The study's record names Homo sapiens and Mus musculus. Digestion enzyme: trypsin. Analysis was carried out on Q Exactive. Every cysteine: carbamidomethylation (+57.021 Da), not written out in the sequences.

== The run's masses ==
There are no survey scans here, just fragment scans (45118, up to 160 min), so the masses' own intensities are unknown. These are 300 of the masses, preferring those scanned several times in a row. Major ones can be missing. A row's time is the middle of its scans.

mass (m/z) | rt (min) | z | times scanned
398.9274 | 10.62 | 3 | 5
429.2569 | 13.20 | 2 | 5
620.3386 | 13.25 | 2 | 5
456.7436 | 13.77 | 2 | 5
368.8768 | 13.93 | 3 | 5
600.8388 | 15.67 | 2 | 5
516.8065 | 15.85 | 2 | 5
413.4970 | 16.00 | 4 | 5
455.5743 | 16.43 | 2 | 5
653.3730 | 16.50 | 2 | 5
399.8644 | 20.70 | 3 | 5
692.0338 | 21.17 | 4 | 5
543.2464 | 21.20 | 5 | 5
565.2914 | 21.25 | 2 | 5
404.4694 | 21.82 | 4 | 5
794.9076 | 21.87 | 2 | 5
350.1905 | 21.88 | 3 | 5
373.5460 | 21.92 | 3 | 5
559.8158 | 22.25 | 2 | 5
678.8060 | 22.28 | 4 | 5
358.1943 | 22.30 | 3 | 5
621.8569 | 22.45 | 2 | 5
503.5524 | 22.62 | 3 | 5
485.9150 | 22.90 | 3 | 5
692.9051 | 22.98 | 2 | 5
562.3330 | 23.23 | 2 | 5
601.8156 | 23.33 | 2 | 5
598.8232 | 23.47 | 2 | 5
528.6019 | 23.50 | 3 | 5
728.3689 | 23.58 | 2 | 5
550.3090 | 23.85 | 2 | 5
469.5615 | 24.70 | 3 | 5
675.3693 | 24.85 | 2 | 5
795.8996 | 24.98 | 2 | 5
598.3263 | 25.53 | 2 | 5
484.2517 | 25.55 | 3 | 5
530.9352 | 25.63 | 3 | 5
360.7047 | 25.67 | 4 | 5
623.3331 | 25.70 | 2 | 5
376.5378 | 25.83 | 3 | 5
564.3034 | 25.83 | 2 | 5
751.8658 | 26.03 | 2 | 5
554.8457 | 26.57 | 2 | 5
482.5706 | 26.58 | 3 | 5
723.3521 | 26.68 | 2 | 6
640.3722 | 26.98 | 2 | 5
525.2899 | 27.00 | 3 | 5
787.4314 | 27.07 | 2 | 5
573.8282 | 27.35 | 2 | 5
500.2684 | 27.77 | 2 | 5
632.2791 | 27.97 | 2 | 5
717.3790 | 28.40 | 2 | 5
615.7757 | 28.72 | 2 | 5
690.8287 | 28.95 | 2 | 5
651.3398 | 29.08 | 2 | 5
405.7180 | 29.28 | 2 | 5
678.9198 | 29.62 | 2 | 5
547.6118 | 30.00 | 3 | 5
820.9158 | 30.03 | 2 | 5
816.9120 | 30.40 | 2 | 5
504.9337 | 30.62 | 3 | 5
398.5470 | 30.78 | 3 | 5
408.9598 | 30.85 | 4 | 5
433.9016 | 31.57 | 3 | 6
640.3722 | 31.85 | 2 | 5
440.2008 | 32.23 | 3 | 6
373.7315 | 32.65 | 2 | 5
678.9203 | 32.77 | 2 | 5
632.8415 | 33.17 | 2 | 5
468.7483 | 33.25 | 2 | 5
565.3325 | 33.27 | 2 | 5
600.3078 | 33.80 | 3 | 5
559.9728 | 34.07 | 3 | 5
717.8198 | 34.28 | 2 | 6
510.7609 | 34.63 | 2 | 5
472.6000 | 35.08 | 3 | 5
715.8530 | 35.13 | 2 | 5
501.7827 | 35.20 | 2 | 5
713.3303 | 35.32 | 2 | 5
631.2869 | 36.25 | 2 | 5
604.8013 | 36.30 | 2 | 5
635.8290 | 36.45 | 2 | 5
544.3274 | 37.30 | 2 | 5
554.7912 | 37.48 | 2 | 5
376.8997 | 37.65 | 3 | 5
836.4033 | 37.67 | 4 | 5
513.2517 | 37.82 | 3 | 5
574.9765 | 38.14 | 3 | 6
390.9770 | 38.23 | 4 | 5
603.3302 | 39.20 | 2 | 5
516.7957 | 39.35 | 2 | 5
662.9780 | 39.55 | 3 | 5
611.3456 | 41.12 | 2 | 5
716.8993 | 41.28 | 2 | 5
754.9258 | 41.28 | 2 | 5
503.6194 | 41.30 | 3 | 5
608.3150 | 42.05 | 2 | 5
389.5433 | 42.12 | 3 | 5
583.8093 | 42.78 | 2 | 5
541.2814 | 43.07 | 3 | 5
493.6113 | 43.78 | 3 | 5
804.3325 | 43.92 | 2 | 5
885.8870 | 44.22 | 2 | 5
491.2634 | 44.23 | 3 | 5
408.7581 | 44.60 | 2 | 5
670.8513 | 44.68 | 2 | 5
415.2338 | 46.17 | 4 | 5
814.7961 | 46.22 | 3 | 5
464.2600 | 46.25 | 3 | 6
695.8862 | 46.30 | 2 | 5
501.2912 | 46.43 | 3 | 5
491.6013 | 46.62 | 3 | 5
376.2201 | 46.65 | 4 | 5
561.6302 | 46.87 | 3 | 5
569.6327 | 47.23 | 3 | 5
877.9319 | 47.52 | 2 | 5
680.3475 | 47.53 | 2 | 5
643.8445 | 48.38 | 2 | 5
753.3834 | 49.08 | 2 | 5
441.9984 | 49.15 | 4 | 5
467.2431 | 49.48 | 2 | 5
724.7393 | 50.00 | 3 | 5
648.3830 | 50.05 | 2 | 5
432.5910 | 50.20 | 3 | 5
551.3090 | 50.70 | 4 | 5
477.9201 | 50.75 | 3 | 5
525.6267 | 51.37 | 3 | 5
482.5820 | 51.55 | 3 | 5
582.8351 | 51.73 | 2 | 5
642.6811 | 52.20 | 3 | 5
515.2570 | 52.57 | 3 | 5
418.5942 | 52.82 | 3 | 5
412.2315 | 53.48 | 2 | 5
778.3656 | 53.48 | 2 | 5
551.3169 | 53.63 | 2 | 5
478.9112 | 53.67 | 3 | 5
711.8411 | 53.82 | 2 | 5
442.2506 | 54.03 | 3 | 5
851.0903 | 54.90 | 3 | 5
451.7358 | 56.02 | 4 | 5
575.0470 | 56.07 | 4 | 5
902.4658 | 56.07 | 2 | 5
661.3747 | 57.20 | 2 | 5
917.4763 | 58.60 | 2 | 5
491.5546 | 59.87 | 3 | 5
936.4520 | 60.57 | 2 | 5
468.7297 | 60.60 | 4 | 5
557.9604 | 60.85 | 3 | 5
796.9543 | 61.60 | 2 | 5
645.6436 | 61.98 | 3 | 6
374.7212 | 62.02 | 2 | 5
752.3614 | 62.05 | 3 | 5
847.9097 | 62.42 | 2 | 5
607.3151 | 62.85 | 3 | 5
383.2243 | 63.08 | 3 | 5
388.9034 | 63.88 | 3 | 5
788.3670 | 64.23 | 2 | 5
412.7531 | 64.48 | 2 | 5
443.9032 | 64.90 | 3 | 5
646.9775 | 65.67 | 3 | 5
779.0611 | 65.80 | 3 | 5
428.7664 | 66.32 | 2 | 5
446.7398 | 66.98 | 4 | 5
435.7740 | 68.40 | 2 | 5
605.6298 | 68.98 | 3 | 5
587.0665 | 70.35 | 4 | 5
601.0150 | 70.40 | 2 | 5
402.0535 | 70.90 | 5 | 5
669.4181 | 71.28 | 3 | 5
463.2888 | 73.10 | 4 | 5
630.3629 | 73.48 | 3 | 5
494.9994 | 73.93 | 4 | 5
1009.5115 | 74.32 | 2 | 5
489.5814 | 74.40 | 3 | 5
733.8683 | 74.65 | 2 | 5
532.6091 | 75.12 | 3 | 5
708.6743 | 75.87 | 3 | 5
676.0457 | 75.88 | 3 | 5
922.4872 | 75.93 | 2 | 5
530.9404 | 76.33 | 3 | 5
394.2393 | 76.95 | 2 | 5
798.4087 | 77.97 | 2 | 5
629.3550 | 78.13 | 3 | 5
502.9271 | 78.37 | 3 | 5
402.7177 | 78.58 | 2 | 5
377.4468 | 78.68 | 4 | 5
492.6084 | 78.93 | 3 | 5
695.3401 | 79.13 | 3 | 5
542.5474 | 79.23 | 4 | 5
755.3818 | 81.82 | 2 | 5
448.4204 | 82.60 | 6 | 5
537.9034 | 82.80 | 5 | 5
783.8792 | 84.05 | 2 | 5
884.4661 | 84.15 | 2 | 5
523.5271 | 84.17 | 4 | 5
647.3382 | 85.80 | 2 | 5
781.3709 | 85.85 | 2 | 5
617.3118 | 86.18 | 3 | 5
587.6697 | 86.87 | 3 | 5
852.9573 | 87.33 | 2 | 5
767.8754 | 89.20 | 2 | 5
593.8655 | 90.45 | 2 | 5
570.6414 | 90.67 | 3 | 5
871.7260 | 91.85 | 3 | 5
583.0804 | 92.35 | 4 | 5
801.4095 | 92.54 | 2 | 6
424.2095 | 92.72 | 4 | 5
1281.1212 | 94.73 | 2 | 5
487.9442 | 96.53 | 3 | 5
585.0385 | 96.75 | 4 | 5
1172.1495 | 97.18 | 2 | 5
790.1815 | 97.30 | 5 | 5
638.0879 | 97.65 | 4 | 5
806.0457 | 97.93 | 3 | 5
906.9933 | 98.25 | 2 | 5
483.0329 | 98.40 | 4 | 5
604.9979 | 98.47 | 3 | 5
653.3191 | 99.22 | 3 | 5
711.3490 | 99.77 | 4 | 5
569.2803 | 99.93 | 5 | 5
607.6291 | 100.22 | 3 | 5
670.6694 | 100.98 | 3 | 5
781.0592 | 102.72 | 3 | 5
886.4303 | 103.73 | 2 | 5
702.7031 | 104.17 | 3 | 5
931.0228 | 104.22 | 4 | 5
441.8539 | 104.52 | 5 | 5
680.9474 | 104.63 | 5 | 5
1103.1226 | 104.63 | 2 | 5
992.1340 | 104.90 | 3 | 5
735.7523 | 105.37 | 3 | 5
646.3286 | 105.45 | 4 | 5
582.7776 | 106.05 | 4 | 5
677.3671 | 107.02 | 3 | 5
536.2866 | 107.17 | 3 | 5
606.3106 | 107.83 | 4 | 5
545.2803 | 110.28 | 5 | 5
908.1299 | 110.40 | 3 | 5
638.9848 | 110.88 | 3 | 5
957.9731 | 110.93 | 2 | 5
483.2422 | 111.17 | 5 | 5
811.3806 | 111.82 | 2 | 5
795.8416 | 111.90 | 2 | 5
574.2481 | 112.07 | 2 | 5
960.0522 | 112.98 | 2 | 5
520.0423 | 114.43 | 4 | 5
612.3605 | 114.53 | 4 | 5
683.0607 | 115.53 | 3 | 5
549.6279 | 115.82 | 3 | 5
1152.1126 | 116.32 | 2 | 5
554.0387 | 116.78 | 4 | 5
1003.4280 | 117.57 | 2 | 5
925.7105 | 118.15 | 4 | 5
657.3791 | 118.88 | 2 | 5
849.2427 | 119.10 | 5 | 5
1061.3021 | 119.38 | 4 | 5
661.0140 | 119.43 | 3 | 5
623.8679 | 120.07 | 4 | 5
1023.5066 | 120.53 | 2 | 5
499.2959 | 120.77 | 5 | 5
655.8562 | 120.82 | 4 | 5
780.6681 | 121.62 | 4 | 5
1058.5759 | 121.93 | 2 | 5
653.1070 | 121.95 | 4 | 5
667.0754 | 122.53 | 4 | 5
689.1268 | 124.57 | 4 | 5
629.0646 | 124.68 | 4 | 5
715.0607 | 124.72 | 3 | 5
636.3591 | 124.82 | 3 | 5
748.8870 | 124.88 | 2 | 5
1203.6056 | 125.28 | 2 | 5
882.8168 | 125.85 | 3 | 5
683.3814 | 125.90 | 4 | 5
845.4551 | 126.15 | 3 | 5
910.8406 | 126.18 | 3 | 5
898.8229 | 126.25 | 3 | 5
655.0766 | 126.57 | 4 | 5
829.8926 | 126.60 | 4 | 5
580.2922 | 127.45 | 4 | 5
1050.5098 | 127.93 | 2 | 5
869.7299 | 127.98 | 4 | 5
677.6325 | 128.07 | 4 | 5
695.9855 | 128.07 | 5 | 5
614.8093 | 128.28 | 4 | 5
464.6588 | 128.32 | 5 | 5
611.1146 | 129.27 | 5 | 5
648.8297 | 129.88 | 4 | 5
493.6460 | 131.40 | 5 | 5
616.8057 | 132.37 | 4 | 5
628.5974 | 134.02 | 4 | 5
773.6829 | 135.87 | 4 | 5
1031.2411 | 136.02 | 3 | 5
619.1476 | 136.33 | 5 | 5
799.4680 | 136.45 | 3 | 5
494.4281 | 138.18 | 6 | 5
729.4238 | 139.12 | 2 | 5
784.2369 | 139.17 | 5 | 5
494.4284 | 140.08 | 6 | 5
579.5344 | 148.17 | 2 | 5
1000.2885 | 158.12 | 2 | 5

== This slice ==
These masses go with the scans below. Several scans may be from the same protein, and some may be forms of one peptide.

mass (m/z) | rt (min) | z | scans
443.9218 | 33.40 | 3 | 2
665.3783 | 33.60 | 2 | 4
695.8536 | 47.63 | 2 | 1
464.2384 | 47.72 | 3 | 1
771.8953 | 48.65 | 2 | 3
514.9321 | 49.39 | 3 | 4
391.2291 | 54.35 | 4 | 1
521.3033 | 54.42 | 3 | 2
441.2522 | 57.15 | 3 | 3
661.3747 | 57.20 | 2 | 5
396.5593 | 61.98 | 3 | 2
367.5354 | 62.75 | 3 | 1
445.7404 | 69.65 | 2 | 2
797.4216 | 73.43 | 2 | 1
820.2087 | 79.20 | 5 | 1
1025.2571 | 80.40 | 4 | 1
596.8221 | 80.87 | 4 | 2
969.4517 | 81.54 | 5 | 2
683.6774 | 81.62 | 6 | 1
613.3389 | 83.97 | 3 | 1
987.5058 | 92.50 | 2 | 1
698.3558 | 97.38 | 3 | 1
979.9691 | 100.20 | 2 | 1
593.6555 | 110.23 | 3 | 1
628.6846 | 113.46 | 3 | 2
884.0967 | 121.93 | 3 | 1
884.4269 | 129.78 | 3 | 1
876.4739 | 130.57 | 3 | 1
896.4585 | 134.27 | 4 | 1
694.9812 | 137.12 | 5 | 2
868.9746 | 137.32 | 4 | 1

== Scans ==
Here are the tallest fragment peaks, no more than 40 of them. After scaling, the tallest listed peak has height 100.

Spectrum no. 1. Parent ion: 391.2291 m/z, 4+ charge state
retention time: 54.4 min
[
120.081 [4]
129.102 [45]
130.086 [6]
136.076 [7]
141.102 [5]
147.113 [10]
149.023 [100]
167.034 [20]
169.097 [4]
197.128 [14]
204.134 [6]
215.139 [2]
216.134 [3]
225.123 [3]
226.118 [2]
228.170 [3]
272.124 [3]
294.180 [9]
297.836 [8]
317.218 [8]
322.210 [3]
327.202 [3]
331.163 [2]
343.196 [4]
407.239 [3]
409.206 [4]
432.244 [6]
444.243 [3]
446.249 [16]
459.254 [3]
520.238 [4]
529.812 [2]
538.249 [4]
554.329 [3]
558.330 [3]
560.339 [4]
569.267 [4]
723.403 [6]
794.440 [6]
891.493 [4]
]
Interpretation: VKDSKLPAYKDLGK
Estimated probability: 0.99
From: Large ribosomal subunit protein uL3m (MRPL3, P09001)
Peak identities:
  129.102 y1-H2O
  446.249 y8²⁺
  147.113 y1
  297.836 y8³⁺
  317.218 y3
  136.076 immonium Y
  794.440 y7
  130.086 y1-NH3
  204.134 y2
  432.244 y4
  723.403 y6
  343.196 b3
  891.493 y8
  560.339 y5
  407.239 y11³⁺
  459.254 internal KDSK
  327.202 b6-H2O²⁺
  444.243 internal DSKL
  228.170 b2
  331.163 internal KDS

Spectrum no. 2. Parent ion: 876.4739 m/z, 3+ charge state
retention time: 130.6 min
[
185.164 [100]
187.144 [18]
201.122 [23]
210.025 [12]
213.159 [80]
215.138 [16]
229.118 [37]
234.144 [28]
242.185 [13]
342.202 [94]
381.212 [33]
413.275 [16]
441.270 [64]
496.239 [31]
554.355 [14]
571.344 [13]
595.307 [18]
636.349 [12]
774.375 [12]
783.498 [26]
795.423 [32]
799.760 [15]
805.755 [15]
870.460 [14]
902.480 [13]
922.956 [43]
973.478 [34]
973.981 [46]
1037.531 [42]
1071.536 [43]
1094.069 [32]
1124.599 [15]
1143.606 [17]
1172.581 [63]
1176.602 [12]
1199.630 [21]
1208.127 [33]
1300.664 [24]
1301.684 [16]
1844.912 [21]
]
Interpretation: LVEVIKTPMTSQKTFESLVDFSK
Estimated probability: 0.99
From: Hydroxyacyl-coenzyme A dehydrogenase, mitochondrial (HADH, Q16836)
Peak identities:
  185.164 a2
  342.202 b3
  213.159 b2
  441.270 b4
  1172.581 y10
  973.981 y17²⁺ isotope
  922.956 y16²⁺
  1071.536 y9
  1037.531 y18²⁺
  229.118 internal VE
  973.478 y17²⁺
  1208.127 y21²⁺
  381.212 y3
  795.423 y7
  1094.069 y19²⁺
  496.239 y4
  234.144 y2
  783.498 b7
  1300.664 y11
  201.122 internal SL
  1844.912 y16
  595.307 y5
  1143.606 y20²⁺
  413.275 a4
  805.755 y21³⁺
  870.460 prec-H2O³⁺
  554.355 b5
  242.185 internal IK

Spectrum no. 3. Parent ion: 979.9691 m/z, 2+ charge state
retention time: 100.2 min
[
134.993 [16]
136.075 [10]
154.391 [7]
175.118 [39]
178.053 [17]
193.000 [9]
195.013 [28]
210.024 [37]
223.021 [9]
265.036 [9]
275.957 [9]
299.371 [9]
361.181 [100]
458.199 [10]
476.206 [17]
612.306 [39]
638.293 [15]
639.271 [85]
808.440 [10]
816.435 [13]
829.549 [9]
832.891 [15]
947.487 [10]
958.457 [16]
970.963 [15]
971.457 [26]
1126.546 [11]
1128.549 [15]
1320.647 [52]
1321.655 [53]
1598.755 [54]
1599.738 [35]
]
Interpretation: FFPASADRTVIDYN[Deamidated]GER
Estimated probability: 0.90
From: Protein disulfide-isomerase (P4HB, P07237)
Peak identities:
  361.181 y3
  639.271 y5
  1598.755 b14
  1321.655 b12 isotope
  1320.647 b12
  612.306 y10²⁺
  175.118 y1
  971.457 prec-NH3²⁺
  476.206 y4
  832.891 y15²⁺
  970.963 prec-H2O²⁺
  136.075 immonium Y
  458.199 y4-H2O

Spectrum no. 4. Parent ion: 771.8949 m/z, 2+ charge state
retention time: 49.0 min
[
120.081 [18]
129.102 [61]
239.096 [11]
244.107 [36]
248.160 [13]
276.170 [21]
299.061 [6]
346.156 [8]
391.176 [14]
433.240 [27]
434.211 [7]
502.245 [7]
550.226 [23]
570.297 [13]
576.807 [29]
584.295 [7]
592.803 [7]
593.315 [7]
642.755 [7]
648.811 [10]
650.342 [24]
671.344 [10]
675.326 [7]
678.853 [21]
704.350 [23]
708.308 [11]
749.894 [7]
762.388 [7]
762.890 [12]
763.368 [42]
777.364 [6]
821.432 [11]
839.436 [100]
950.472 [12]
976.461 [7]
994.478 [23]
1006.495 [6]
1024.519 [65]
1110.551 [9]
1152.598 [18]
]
Interpretation: WGFKGQPATHGQTK
Estimated probability: 0.99
From: Large ribosomal subunit protein uL3m (MRPL3, P09001)
Peak identities:
  839.436 y8
  1024.519 y10
  129.102 y1-H2O
  244.107 b2
  576.807 y11²⁺
  433.240 y4
  650.342 y12²⁺
  704.350 b6
  276.170 internal FK
  678.853 y13²⁺
  1152.598 y11
  120.081 immonium F
  391.176 b3
  248.160 y2
  570.297 y5
  950.472 y9-NH3
  762.890 prec-H2O²⁺
  821.432 y8-H2O
  671.344 y6
  1110.551 b10
  502.245 b4-NH3
  1006.495 y10-H2O

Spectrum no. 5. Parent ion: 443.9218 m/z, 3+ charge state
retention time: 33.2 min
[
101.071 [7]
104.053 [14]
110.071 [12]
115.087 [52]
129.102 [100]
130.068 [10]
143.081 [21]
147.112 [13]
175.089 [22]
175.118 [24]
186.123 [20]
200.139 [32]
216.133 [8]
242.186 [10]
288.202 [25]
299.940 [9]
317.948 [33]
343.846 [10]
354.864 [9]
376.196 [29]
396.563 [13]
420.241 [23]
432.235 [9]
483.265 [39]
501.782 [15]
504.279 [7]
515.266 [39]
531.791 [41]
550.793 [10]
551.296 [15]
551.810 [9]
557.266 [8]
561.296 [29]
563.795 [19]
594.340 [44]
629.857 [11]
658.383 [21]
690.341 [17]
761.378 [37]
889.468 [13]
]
Interpretation: AAGKLKAEGSEIR
Estimated probability: 0.99
From: Protein disulfide-isomerase (P4HB, P07237)
Peak identities:
  115.087 a2
  594.340 y11²⁺
  761.378 y7
  561.296 y5
  288.202 y2
  175.118 y1
  420.241 y12³⁺
  143.081 b2
  690.341 y6
  501.782 y9²⁺
  396.563 y11³⁺
  889.468 y8
  629.857 y12²⁺
  504.279 y4

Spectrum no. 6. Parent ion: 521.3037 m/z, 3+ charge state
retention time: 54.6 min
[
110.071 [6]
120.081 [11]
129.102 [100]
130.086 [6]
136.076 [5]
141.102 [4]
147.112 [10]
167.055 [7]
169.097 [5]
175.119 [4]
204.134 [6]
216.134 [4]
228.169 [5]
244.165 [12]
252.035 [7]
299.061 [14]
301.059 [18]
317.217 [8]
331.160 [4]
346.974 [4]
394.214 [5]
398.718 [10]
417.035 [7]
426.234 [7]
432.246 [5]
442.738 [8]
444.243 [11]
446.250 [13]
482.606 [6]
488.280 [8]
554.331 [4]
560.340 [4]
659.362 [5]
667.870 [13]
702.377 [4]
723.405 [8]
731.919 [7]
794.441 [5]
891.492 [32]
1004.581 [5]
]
Same neutral mass as scan 1, in a different charge state and at about the same time. The peaks in common include scan 1's y2, y3, y4, y5, y6, y7, y8 and y8²⁺.
Interpretation: VKDSKLPAYKDLGK
Estimated probability: 0.99
From: Large ribosomal subunit protein uL3m (MRPL3, P09001)
Peak identities:
  129.102 y1-H2O
  891.492 y8
  446.250 y8²⁺
  667.870 y12²⁺
  444.243 internal DSKL
  147.112 y1
  488.280 y13³⁺
  317.217 y3
  723.405 y6
  731.919 y13²⁺
  204.134 y2
  130.086 y1-NH3
  794.441 y7
  432.246 y4
  228.169 b2
  659.362 y12-NH3²⁺
  136.076 immonium Y
  1004.581 y9
  560.340 y5
  331.160 internal KDS

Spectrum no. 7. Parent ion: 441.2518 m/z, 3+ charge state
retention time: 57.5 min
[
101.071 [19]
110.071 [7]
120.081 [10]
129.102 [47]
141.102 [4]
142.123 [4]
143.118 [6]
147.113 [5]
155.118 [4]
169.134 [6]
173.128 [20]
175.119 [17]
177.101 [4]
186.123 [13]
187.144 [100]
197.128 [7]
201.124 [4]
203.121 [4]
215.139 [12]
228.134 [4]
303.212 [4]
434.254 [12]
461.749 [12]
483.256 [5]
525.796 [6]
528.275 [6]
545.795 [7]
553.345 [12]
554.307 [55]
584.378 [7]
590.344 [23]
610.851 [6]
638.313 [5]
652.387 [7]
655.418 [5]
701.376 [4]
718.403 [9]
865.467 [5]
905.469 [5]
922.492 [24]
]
Interpretation: TIGKGFQGVMKR
Estimated probability: 0.99
From: Large ribosomal subunit protein uL3m (MRPL3, P09001)
Peak identities:
  187.144 a2
  554.307 y10²⁺
  922.492 y8
  590.344 y5
  101.071 immonium Q
  175.119 y1
  186.123 internal GK
  434.254 y3
  461.749 y8²⁺
  215.139 b2
  120.081 immonium F
  718.403 y6
  545.795 y10-NH3²⁺
  197.128 b2-H2O
  525.796 y9²⁺
  610.851 y11²⁺
  905.469 y8-NH3
  865.467 y7
  303.212 y2
  701.376 y6-NH3

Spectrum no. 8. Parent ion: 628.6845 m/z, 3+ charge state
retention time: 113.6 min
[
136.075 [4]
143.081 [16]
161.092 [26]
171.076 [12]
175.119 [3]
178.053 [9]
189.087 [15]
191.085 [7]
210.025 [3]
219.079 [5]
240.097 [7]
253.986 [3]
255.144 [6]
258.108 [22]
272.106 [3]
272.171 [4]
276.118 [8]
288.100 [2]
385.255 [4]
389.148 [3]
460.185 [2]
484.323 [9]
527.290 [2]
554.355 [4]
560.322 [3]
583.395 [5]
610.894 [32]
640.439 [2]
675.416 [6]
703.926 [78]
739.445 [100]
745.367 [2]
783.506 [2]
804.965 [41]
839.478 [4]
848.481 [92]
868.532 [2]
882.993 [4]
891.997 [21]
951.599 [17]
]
Interpretation: TSSMAGELRPASLVVLPR
Estimated probability: 0.99
From: D-glutamate cyclase, mitochondrial (DGLUCY, Q7Z3D6)
Peak identities:
  739.445 y14²⁺
  848.481 y16²⁺
  703.926 y13²⁺
  804.965 y15²⁺
  610.894 y11²⁺
  161.092 a2
  258.108 b3-H2O
  891.997 y17²⁺
  951.599 y9
  189.087 b2
  171.076 b2-H2O
  484.323 y4
  276.118 b3
  191.085 internal SM-CO
  255.144 y2-NH3
  675.416 y12²⁺
  583.395 y5
  219.079 internal SM
  554.355 y10²⁺
  839.478 y16-H2O²⁺
  882.993 y17-H2O²⁺
  385.255 y3
  272.171 y2
  389.148 b4-H2O
  175.119 y1
  783.506 y7
  460.185 b5-H2O

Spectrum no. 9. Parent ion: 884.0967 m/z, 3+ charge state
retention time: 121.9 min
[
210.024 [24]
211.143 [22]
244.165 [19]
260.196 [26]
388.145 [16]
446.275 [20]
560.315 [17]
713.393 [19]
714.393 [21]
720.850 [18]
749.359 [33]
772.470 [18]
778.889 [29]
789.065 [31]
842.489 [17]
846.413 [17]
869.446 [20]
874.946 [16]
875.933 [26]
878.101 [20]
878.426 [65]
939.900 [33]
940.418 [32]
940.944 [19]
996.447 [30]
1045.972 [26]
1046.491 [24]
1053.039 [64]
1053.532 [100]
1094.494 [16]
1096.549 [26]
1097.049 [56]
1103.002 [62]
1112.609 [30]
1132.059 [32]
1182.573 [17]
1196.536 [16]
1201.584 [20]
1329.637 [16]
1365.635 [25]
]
Interpretation: NGDTASPKEYTAGREADDIVNWLK
Estimated probability: 0.90
From: Protein disulfide-isomerase (P4HB, P07237)
Peak identities:
  1053.532 y18²⁺ isotope
  878.426 prec-NH3³⁺
  1053.039 y18²⁺
  1103.002 b21²⁺
  1097.049 y19²⁺ isotope
  939.900 b18²⁺
  1132.059 y20²⁺
  996.447 b19²⁺
  260.196 y2
  1045.972 b20²⁺
  1096.549 y19²⁺
  875.933 y15²⁺
  446.275 y3
  878.101 prec-H2O³⁺
  772.470 y6
  560.315 y4
  1182.573 y21²⁺
  388.145 b4
  1094.494 b21-NH3²⁺

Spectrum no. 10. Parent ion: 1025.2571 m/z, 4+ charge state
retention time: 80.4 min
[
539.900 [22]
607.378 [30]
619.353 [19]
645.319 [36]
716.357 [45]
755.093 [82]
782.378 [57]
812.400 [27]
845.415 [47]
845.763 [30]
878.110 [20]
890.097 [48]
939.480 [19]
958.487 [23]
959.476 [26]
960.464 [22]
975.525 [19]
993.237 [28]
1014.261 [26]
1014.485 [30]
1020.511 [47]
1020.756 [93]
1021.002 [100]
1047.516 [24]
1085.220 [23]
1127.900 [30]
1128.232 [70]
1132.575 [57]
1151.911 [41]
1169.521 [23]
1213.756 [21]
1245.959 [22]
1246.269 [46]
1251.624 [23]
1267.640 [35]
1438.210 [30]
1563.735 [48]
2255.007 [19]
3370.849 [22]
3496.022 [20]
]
Interpretation: KSEHLSVRPQTALEEN[Deamidated]ETQKEVPQDQHLEAPADQSK
Estimated probability: 0.45
Close rivals: KSEHLSVRPQTALEENETQKEVPQDQHLEAPADQSK via the M+1 peak - 0.20; KSEHLSVRPQTALEENETQ[Deamidated]KEVPQDQHLEAPADQSK - 0.10; KSEHLSVRPQ[Deamidated]TALEENETQKEVPQDQHLEAPADQSK - 0.10
From: Small ribosomal subunit protein mS23 (MRPS23, Q9Y3D9)
Peak identities under the best match:
  1021.002 prec-NH3⁴⁺
  1020.756 prec-H2O⁴⁺
  1128.232 b29³⁺
  782.378 y14²⁺
  1563.735 y14
  845.415 y8
  1246.269 b33³⁺
  716.357 y7
  1151.911 b30³⁺
  645.319 y6
  845.763 b22³⁺
  1438.210 b25²⁺
  993.237 y35⁴⁺
  1047.516 b27³⁺
  958.487 y9
  1085.220 b28³⁺
  960.464 y17²⁺
  878.110 b23³⁺

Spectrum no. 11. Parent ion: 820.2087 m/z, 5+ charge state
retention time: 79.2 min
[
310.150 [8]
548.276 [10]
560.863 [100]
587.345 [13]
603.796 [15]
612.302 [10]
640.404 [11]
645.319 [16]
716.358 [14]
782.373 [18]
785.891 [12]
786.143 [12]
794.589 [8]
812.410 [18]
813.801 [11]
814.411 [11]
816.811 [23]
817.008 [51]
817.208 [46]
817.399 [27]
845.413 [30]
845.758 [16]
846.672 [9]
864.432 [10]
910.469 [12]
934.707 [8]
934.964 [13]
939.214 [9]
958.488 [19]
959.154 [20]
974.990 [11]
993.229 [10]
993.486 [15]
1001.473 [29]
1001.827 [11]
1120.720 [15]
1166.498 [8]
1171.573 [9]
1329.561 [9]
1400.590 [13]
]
Interpretation: KSEHLSVRPQTALEENETQKEVPQDQHLEAPADQSK
Estimated probability: 0.90
From: Small ribosomal subunit protein mS23 (MRPS23, Q9Y3D9)
Peak identities:
  817.008 prec-NH3⁵⁺ isotope
  817.208 prec-NH3⁵⁺ 2nd isotope
  816.811 prec-NH3⁵⁺
  958.488 y9
  812.410 b21³⁺
  782.373 y14²⁺
  645.319 y6
  603.796 y11-NH3²⁺
  716.358 y7
  910.469 b16²⁺
  974.990 b17²⁺
  612.302 y11²⁺
  794.589 y35⁵⁺

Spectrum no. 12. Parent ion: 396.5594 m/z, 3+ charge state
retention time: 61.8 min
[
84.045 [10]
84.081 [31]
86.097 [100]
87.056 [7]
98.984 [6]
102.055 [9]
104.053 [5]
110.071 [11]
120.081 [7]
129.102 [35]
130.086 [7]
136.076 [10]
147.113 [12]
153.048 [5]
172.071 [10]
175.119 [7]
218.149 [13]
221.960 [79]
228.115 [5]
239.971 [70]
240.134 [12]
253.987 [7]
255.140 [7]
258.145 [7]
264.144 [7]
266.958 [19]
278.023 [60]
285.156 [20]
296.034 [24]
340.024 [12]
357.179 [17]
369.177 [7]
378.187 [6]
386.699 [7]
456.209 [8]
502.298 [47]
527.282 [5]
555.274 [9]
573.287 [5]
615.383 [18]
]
Interpretation: EKESVLGNLAK
Estimated probability: 0.99
From: Alanine aminotransferase 2 (GPT2, Q8TD30)
Peak identities:
  86.097 immonium L/I
  502.298 y5
  129.102 y1-H2O
  84.081 immonium K-NH3
  285.156 internal LGN
  615.383 y6
  218.149 y2
  240.134 b2-H2O
  147.113 y1
  84.045 immonium E-H2O
  102.055 a1
  555.274 b5-H2O
  456.209 b4-H2O
  369.177 b3-H2O
  130.086 y1-NH3
  258.145 b2
  87.056 immonium N
  573.287 b5

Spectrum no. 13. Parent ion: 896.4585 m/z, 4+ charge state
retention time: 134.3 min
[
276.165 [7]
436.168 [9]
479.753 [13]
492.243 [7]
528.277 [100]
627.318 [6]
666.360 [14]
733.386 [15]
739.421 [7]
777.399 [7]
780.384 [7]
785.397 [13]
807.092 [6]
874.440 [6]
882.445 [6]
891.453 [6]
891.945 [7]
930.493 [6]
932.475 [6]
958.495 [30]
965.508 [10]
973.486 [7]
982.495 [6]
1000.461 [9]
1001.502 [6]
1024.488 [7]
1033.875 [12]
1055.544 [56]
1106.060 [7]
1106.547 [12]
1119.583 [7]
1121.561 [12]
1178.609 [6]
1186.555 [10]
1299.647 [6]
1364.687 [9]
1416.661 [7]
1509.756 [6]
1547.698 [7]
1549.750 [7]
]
Interpretation: FCQVNTGPLPLLGQSEPEKWMLPPQGAISETR via the M+2 peak
Estimated probability: 0.85
From: D-glutamate cyclase, mitochondrial (DGLUCY, Q7Z3D6)
Peak identities:
  528.277 y10²⁺
  1055.544 y10
  958.495 y9
  733.386 y7
  479.753 y9²⁺
  785.397 y21³⁺
  1000.461 b9-NH3
  436.168 b3
  492.243 y4
  276.165 y2
  1299.647 y12
  891.453 prec-H2O⁴⁺

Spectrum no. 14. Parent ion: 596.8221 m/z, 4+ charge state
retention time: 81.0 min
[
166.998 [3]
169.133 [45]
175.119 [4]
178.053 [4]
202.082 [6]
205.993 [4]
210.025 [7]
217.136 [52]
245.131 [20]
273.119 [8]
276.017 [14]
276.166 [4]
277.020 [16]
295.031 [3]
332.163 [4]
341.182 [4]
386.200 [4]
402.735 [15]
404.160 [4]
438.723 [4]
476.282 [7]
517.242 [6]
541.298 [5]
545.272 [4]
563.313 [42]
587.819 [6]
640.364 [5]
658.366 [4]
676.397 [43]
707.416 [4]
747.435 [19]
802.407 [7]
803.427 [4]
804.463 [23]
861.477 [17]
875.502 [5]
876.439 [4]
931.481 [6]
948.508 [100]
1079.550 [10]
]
Interpretation: no reliable match

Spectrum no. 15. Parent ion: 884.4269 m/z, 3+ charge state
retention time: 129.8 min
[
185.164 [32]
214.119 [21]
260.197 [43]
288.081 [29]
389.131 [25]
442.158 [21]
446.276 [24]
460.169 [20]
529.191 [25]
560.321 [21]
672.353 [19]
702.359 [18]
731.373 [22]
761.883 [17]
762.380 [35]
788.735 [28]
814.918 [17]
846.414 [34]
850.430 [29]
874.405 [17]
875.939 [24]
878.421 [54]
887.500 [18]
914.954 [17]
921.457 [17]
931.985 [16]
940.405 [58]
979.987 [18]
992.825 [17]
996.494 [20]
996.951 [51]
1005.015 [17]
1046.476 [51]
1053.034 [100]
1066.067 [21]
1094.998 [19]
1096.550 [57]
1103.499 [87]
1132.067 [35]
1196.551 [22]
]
Compared with scan 9, this peptide measures about 0.99 Da heavier. Recurring here: that scan's y2, y3, y4, y15²⁺, y18²⁺, y19²⁺ and y20²⁺. Shifted by that mass, divided by the ion's charge: scan 9's b4 to 389.131, b18²⁺ to 940.405, b19²⁺ to 996.951, b20²⁺ to 1046.476, b21²⁺ to 1103.499.
Interpretation: N[Deamidated]GDTASPKEYTAGREADDIVNWLK
Estimated probability: 0.85
From: Protein disulfide-isomerase (P4HB, P07237)
Peak identities:
  1053.034 y18²⁺
  1103.499 b21²⁺
  940.405 b18²⁺
  1096.550 y19²⁺
  878.421 prec-H2O³⁺
  1046.476 b20²⁺
  996.951 b19²⁺
  260.197 y2
  1132.067 y20²⁺
  288.081 b3
  788.735 y21³⁺
  389.131 b4
  529.191 b6-H2O
  875.939 y15²⁺
  446.276 y3
  1196.551 b22²⁺
  442.158 b5-H2O
  560.321 y4
  214.119 internal VN
  460.169 b5
  1094.998 b21-NH3²⁺
  887.500 y7

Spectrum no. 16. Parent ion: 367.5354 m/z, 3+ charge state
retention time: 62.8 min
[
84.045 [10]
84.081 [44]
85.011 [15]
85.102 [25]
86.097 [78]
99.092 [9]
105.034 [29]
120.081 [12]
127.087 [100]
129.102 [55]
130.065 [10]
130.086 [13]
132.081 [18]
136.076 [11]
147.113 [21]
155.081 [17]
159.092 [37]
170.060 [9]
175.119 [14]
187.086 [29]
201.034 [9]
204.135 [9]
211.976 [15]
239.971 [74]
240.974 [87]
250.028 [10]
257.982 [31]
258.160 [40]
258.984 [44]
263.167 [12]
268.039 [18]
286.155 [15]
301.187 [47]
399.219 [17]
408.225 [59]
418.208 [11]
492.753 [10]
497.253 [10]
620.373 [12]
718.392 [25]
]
Interpretation: VWPGTKMPGK
Estimated probability: 0.99
From: Large ribosomal subunit protein uL3m (MRPL3, P09001)
Peak identities:
  408.225 y8²⁺
  129.102 y1-H2O
  301.187 y3
  84.081 immonium K-NH3
  258.160 a2
  159.092 immonium W
  718.392 y7
  147.113 y1
  399.219 y8-H2O²⁺
  286.155 b2
  130.086 y1-NH3
  492.753 y9-NH3²⁺
  204.135 y2

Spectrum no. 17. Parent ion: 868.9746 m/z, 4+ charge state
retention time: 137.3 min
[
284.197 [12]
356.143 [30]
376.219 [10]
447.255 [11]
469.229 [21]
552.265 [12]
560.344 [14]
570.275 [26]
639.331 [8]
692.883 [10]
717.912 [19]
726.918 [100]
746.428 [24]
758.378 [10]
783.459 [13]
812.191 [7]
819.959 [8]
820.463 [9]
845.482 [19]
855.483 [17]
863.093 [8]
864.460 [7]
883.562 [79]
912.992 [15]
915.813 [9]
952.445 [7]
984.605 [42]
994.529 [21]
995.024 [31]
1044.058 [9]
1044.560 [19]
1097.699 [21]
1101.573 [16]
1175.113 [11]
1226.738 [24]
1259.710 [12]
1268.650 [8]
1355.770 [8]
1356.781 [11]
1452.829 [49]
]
Interpretation: AGVLKEKPLWFDVYDAFPPLREPVFQRPR via the M+2 peak
Estimated probability: 0.90
From: Small ribosomal subunit protein mS23 (MRPS23, Q9Y3D9)
Peak identities:
  995.024 y16²⁺ isotope
  746.428 y12²⁺
  994.529 y16²⁺
  1044.560 y17²⁺ isotope
  855.483 y14²⁺
  1101.573 y18²⁺
  912.992 y15²⁺
  1175.113 y19²⁺
  692.883 b12²⁺
  820.463 y13²⁺ isotope
  915.813 y22³⁺
  1044.058 y17²⁺
  819.959 y13²⁺

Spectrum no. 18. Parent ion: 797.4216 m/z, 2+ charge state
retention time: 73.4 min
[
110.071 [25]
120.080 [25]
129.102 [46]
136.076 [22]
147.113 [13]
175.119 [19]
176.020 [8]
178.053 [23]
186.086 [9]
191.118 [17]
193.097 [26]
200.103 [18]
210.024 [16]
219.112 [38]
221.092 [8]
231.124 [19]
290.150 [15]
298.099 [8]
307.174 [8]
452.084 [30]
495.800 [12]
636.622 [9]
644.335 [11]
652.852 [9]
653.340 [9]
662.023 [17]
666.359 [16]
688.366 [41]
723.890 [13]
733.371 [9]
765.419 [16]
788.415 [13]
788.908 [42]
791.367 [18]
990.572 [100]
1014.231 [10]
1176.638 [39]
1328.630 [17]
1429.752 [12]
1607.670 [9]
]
Interpretation: FAAQGEPKVYNTLR
Estimated probability: 0.99
From: Mitochondrial thiamine pyrophosphate carrier (SLC25A19, Q9HC21)
Peak identities:
  990.572 y8
  788.908 prec-NH3²⁺
  688.366 y12²⁺
  1176.638 y10
  219.112 b2
  120.080 immonium F
  136.076 immonium Y
  175.119 y1
  200.103 internal AQ
  191.118 a2
  666.359 y5
  765.419 y6
  290.150 b3
  788.415 prec-H2O²⁺
  723.890 y13²⁺
  1429.752 y13-NH3
  644.335 y11-NH3²⁺
  186.086 internal QG
  652.852 y11²⁺

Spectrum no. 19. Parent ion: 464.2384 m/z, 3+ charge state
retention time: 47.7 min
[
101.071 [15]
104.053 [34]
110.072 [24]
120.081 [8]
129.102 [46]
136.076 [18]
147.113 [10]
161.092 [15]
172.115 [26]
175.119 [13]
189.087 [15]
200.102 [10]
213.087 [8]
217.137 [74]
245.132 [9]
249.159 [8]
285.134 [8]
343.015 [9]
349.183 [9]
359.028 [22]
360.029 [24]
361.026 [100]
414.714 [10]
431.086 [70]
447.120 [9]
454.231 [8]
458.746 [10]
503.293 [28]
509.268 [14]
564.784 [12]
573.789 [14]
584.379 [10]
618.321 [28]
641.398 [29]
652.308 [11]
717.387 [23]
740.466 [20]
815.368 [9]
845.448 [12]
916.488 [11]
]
Interpretation: MIETAQVDERAK
Estimated probability: 0.99
From: Ras-related protein Rab-21 (RAB21, Q9UL25)
Peak identities:
  217.137 a2
  129.102 y1-H2O
  104.053 immonium M
  503.293 y4
  618.321 y5
  717.387 y6
  101.071 immonium Q
  509.268 y9²⁺
  573.789 y10²⁺
  845.448 y7
  564.784 y10-H2O²⁺
  916.488 y8
  414.714 y7-NH3²⁺
  458.746 y8²⁺
  147.113 y1
  245.132 b2

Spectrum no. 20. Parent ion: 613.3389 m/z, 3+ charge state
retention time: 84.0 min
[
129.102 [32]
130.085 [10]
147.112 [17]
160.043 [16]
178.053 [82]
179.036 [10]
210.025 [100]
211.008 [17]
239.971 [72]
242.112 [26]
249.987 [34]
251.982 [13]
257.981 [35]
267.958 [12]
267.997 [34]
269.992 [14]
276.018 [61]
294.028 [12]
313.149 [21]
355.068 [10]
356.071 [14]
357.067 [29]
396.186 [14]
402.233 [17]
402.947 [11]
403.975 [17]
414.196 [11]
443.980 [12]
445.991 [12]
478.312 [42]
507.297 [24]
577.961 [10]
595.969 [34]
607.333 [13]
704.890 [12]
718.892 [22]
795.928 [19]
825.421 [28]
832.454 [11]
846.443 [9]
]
Interpretation: RPGAVATGDIGRVWPGTK
Estimated probability: 0.60
From: Large ribosomal subunit protein uL3m (MRPL3, P09001), if the peptide is right
Peak identities:
  129.102 y1-H2O
  825.421 b9
  507.297 y9²⁺
  718.892 b14²⁺
  795.928 b16²⁺
  402.233 y4
  147.112 y1
  607.333 prec-H2O³⁺
  832.454 y17-H2O²⁺
  130.085 y1-NH3
  846.443 b17²⁺

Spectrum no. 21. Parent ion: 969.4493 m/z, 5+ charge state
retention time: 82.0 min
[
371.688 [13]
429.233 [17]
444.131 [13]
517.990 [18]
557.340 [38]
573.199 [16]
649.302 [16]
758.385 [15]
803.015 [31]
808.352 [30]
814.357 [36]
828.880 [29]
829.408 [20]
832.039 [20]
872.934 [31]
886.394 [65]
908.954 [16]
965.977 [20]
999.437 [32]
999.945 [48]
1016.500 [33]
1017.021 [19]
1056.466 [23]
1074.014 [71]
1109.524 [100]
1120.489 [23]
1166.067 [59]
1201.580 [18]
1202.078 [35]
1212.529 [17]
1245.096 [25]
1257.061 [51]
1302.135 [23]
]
Interpretation: none found

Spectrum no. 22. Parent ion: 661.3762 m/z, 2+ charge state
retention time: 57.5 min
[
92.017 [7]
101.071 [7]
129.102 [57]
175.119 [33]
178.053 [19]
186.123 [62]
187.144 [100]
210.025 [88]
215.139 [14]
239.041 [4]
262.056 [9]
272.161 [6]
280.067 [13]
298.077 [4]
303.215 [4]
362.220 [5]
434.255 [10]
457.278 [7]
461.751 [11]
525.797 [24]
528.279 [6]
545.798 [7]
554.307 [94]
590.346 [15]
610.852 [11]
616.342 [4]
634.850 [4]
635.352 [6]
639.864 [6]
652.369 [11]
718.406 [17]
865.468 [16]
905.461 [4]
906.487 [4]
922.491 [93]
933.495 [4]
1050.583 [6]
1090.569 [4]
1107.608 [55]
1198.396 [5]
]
Same neutral mass as scan 7, in a different charge state and at about the same time. Shared peaks include that scan's y5, y6, y7, y8, y8²⁺, y9²⁺, y10²⁺ and y11²⁺.
Interpretation: TIGKGFQGVMKR
Estimated probability: 0.99
From: Large ribosomal subunit protein uL3m (MRPL3, P09001)
Peak identities:
  187.144 a2
  554.307 y10²⁺
  922.491 y8
  186.123 internal GK
  1107.608 y10
  175.119 y1
  525.797 y9²⁺
  718.406 y6
  865.468 y7
  590.346 y5
  215.139 b2
  652.369 prec-H2O²⁺
  610.852 y11²⁺
  461.751 y8²⁺
  434.255 y3
  545.798 y10-NH3²⁺
  101.071 immonium Q
  457.278 b5
  1050.583 y9
  272.161 b3
  1090.569 y10-NH3
  905.461 y8-NH3
  303.215 y2

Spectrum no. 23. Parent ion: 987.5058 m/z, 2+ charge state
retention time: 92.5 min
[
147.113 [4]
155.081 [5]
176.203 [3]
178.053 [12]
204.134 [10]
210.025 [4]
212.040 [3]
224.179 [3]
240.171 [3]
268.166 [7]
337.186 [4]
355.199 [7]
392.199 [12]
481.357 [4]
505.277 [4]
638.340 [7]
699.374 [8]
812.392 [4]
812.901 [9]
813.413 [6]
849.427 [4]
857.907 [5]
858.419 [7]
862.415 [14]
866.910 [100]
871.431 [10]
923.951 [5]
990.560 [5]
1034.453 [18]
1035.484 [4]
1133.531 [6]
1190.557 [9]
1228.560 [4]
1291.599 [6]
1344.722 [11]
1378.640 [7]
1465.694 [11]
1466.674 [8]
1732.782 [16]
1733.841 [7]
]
Interpretation: KIPGISSTGVGDGGNELGMGK
Estimated probability: 0.99
From: D-glutamate cyclase, mitochondrial (DGLUCY, Q7Z3D6)
Peak identities:
  866.910 y19²⁺
  1034.453 y11
  1732.782 y19
  862.415 y9
  392.199 y4
  204.134 y2
  1190.557 y13
  268.166 internal IPG
  1378.640 y15
  355.199 internal PGIS
  1291.599 y14
  1133.531 y12
  857.907 y19-H2O²⁺
  155.081 internal PG
  505.277 y5
  147.113 y1
  224.179 b2-H2O

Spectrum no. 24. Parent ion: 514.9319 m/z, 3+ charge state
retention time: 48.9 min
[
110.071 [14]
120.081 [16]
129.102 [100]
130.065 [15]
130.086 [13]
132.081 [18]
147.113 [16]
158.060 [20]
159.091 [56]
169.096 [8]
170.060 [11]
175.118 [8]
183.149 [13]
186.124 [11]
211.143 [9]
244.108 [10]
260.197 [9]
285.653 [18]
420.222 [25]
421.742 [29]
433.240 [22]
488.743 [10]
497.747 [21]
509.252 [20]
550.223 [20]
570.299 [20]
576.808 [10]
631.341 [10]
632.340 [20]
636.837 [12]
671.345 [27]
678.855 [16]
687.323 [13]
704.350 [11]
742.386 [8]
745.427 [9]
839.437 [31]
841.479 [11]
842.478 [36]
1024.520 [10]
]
The same neutral mass as scan 4, in a different charge state and at about the same time. Shared peaks include scan 4's b6, y4, y5, y6, y8, y10, y11²⁺ and y13²⁺.
Interpretation: WGFKGQPATHGQTK
Estimated probability: 0.99
From: Large ribosomal subunit protein uL3m (MRPL3, P09001)
Peak identities:
  129.102 y1-H2O
  159.091 immonium W
  839.437 y8
  671.345 y6
  420.222 y8²⁺
  433.240 y4
  509.252 prec-NH3³⁺
  570.299 y5
  285.653 y5²⁺
  147.113 y1
  120.081 immonium F
  678.855 y13²⁺
  110.071 immonium H
  687.323 b6-NH3
  130.086 y1-NH3
  704.350 b6
  186.124 internal KG
  244.108 b2
  576.808 y11²⁺
  1024.520 y10
  742.386 y7
  169.096 internal PA

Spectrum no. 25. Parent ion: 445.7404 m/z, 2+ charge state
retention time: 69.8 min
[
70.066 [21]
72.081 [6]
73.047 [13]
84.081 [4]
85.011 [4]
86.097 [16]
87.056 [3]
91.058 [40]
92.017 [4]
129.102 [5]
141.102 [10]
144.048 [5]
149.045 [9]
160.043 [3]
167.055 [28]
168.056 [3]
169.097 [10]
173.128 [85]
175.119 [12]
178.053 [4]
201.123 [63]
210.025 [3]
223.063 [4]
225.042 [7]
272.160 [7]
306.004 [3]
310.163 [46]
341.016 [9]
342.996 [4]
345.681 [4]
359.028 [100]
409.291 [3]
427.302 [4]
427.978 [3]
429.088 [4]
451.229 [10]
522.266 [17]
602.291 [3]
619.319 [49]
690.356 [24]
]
Interpretation: SLAPAFER
Estimated probability: 0.99
From: D-glutamate cyclase, mitochondrial (DGLUCY, Q7Z3D6)
Peak identities:
  173.128 a2
  201.123 b2
  619.319 y5
  310.163 y5²⁺
  690.356 y6
  70.066 immonium P
  522.266 y4
  86.097 immonium L/I
  175.119 y1
  451.229 y3
  141.102 internal AP-CO
  169.097 internal AP
  272.160 b3
  345.681 y6²⁺
  602.291 y5-NH3

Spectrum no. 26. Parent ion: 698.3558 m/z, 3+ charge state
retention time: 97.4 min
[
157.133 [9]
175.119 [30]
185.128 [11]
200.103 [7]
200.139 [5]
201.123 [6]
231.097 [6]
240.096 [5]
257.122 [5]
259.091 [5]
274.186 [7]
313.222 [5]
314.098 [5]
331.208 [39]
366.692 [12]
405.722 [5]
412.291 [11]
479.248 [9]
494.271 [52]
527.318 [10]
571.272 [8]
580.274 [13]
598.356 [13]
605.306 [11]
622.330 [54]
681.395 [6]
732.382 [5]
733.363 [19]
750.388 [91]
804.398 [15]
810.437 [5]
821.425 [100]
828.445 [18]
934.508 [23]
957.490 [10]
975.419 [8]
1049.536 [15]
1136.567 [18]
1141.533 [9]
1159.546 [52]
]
Interpretation: LAKVDATEESDLAQQYGVR
Estimated probability: 0.99
From: Protein disulfide-isomerase (P4HB, P07237)
Peak identities:
  821.425 y7
  750.388 y6
  622.330 y5
  494.271 y4
  1159.546 b11
  331.208 y3
  175.119 y1
  934.508 y8
  733.363 y6-NH3
  1136.567 y10
  828.445 b8
  1049.536 y9
  804.398 y7-NH3
  580.274 b11²⁺
  598.356 b6
  605.306 y5-NH3
  412.291 b4
  185.128 b2
  527.318 b5
  957.490 b9
  157.133 a2
  1141.533 b11-H2O
  479.248 b9²⁺
  571.272 b11-H2O²⁺
  200.103 internal AQ
  274.186 y2
  231.097 internal TE
  681.395 b7-H2O
  313.222 b3
  259.091 internal EE
  405.722 b8-H2O²⁺
  257.122 internal QQ
  810.437 b8-H2O
  200.139 internal AK

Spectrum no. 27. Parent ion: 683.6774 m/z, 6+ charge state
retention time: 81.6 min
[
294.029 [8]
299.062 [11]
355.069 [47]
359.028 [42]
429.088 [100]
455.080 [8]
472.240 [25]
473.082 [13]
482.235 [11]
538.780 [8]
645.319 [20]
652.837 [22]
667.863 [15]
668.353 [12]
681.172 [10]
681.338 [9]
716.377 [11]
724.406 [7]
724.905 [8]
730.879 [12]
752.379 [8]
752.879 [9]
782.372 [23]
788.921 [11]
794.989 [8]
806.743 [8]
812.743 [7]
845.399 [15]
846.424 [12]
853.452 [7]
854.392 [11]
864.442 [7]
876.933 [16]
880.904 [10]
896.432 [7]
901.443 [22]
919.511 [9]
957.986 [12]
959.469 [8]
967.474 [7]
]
Interpretation: KSEHLSVRPQTALEENETQKEVPQDQHLEAPADQSK
Estimated probability: 0.90
From: Small ribosomal subunit protein mS23 (MRPS23, Q9Y3D9)
Peak identities:
  782.372 y14²⁺
  645.319 y6
  845.399 y8
  667.863 b12²⁺
  482.235 b4
  788.921 b14²⁺
  919.511 b8-H2O
  724.905 b13²⁺ isotope
  853.452 b15²⁺
  724.406 b13²⁺
  896.432 y16²⁺

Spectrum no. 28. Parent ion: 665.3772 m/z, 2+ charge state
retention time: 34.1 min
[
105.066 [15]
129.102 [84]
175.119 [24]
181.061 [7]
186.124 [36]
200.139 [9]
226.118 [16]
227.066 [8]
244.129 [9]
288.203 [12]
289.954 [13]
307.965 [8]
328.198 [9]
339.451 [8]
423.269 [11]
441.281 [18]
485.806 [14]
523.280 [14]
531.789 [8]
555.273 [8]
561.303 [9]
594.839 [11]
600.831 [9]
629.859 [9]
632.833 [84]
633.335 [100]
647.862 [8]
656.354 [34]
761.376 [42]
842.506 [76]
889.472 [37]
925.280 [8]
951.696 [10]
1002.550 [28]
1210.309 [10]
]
The same neutral mass as scan 5, in a different charge state. Shared peaks include scan 5's y1, y2, y5, y7, y8 and y12²⁺.
Interpretation: AAGKLKAEGSEIR
Estimated probability: 0.99
From: Protein disulfide-isomerase (P4HB, P07237)
Peak identities:
  761.376 y7
  889.472 y8
  1002.550 y9
  175.119 y1
  441.281 b5
  288.203 y2
  423.269 b5-H2O
  328.198 b4
  561.303 y5
  629.859 y12²⁺

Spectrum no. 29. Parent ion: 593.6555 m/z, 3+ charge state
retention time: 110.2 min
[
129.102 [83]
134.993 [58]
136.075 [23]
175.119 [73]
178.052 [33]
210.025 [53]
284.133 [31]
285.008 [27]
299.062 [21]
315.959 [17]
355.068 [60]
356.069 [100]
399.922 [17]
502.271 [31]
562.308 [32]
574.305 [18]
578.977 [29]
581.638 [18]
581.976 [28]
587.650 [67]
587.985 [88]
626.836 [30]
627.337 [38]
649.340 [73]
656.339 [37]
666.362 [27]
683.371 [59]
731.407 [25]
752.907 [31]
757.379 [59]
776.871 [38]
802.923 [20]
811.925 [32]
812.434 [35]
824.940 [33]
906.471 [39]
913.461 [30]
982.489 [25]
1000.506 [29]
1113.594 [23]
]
Interpretation: [Acetyl]-AGSRLETVGSIFSRTR
Estimated probability: 0.99
From: Small ribosomal subunit protein mS23 (MRPS23, Q9Y3D9)
Peak identities:
  587.985 prec-NH3³⁺
  649.340 y5-NH3
  175.119 y1
  587.650 prec-H2O³⁺
  757.379 b7
  683.371 y12²⁺
  906.471 y8-NH3
  627.337 y11²⁺ isotope
  656.339 b6
  824.940 y15-NH3²⁺
  562.308 y10²⁺
  502.271 y4-NH3
  752.907 y13-NH3²⁺
  913.461 b9
  626.836 y11²⁺
  1000.506 b10
  666.362 y5
  982.489 b10-H2O
  1113.594 b11
  802.923 b15²⁺

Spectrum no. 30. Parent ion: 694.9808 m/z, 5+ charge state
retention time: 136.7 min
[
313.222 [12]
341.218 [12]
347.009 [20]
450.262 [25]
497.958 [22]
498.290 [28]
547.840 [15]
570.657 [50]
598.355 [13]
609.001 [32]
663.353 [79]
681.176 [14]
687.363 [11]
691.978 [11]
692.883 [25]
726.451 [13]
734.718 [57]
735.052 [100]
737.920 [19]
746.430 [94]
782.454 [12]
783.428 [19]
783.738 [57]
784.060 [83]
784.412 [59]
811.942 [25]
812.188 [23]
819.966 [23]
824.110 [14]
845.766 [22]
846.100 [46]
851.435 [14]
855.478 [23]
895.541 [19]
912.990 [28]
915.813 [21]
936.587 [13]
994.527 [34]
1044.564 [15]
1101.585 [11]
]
Interpretation: AGVLKEKPLWFDVYDAFPPLREPVFQRPR
Estimated probability: 0.90
From: Small ribosomal subunit protein mS23 (MRPS23, Q9Y3D9)
Peak identities:
  735.052 y18³⁺ isotope
  746.430 y12²⁺
  663.353 y16³⁺
  734.718 y18³⁺
  783.738 y19³⁺
  570.657 y14³⁺
  846.100 y20³⁺ isotope
  994.527 y16²⁺
  609.001 y15³⁺
  912.990 y15²⁺
  498.290 y12³⁺ isotope
  450.262 y7²⁺
  692.883 b12²⁺
  855.478 y14²⁺
  819.966 y13²⁺
  497.958 y12³⁺
  845.766 y20³⁺
  915.813 y22³⁺
  737.920 y12-NH3²⁺
  936.587 b9
  598.355 b6
  726.451 b7
  313.222 a4
  341.218 b4
  1101.585 y18²⁺

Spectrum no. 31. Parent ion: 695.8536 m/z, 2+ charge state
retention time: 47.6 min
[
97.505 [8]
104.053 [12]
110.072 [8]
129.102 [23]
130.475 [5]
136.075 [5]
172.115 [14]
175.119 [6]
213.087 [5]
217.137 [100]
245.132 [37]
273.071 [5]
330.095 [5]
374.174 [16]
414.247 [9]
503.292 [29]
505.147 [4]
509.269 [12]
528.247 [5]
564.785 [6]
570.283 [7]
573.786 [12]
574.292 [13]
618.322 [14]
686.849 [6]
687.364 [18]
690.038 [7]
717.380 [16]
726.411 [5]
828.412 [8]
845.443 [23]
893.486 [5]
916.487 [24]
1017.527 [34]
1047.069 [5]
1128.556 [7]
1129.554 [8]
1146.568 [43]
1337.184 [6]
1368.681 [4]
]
Same neutral mass as scan 19, in a different charge state and at about the same time. Shared peaks include scan 19's b2, y4, y5, y6, y7, y8, y9²⁺ and y10²⁺.
Interpretation: MIETAQVDERAK
Estimated probability: 0.99
From: Ras-related protein Rab-21 (RAB21, Q9UL25)
Peak identities:
  217.137 a2
  1146.568 y10
  245.132 b2
  1017.527 y9
  503.292 y4
  916.487 y8
  845.443 y7
  129.102 y1-H2O
  374.174 b3
  717.380 y6
  618.322 y5
  574.292 y10²⁺ isotope
  573.786 y10²⁺
  509.269 y9²⁺
  104.053 immonium M
  828.412 y7-NH3
  1129.554 y10-NH3
  1128.556 y10-H2O
  564.785 y10-H2O²⁺
  686.849 prec-H2O²⁺
  528.247 b5-H2O

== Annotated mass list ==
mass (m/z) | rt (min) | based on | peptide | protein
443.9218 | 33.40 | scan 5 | AAGKLKAEGSEIR | P4HB
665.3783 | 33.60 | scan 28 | AAGKLKAEGSEIR | P4HB
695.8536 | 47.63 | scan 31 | MIETAQVDERAK | RAB21
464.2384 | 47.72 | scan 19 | MIETAQVDERAK | RAB21
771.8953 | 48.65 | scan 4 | WGFKGQPATHGQTK | MRPL3
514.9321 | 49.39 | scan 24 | WGFKGQPATHGQTK | MRPL3
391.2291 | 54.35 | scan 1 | VKDSKLPAYKDLGK | MRPL3
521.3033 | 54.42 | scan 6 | VKDSKLPAYKDLGK | MRPL3
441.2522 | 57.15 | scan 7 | TIGKGFQGVMKR | MRPL3
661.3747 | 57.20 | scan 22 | TIGKGFQGVMKR | MRPL3
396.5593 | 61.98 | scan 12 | EKESVLGNLAK | GPT2
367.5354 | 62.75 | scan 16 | VWPGTKMPGK | MRPL3
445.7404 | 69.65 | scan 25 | SLAPAFER | DGLUCY
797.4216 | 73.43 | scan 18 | FAAQGEPKVYNTLR | SLC25A19
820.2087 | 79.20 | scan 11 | KSEHLSVRPQTALEENETQKEVPQDQHLEAPADQSK | MRPS23
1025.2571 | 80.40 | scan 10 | KSEHLSVRPQTALEEN[Deamidated]ETQKEVPQDQHLEAPADQSK (modification uncertain) | MRPS23
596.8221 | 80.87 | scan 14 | unassigned | -
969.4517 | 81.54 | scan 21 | unassigned | -
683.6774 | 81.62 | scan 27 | KSEHLSVRPQTALEENETQKEVPQDQHLEAPADQSK | MRPS23
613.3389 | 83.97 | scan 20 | RPGAVATGDIGRVWPGTK (uncertain) | MRPL3, if the peptide is right
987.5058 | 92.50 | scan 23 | KIPGISSTGVGDGGNELGMGK | DGLUCY
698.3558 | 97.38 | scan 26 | LAKVDATEESDLAQQYGVR | P4HB
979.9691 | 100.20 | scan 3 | FFPASADRTVIDYN[Deamidated]GER | P4HB
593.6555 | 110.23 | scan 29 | [Acetyl]-AGSRLETVGSIFSRTR | MRPS23
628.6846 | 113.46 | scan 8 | TSSMAGELRPASLVVLPR | DGLUCY
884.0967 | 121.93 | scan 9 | NGDTASPKEYTAGREADDIVNWLK | P4HB
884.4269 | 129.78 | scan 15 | N[Deamidated]GDTASPKEYTAGREADDIVNWLK | P4HB
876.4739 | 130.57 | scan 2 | LVEVIKTPMTSQKTFESLVDFSK | HADH
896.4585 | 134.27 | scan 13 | FCQVNTGPLPLLGQSEPEKWMLPPQGAISETR via the M+2 peak | DGLUCY
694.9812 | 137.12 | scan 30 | AGVLKEKPLWFDVYDAFPPLREPVFQRPR | MRPS23
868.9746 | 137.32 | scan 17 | AGVLKEKPLWFDVYDAFPPLREPVFQRPR via the M+2 peak | MRPS23

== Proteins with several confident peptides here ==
- Scans 1, 4, 6, 7, 16, 22 and 24: 4 peptides of Large ribosomal subunit protein uL3m (MRPL3, P09001). These scans cover residues 210-235, 251-260 and 299-312 of its 348 residues. Scan 20 may belong here too.
- Scans 3, 5, 9, 15, 26 and 28: 4 peptides of Protein disulfide-isomerase (P4HB, P07237). These scans cover residues 66-97, 107-130 and 445-461 of its 508 residues.
- Scans 8, 13, 23 and 25: 4 peptides of D-glutamate cyclase, mitochondrial (DGLUCY, Q7Z3D6). These scans cover residues 29-86 and 469-489 of its 616 residues.
- Scans 10, 11, 17, 27, 29 and 30: 3 peptides of Small ribosomal subunit protein mS23 (MRPS23, Q9Y3D9). These scans cover residues 2-17, 22-50 and 150-185 of its 190 residues.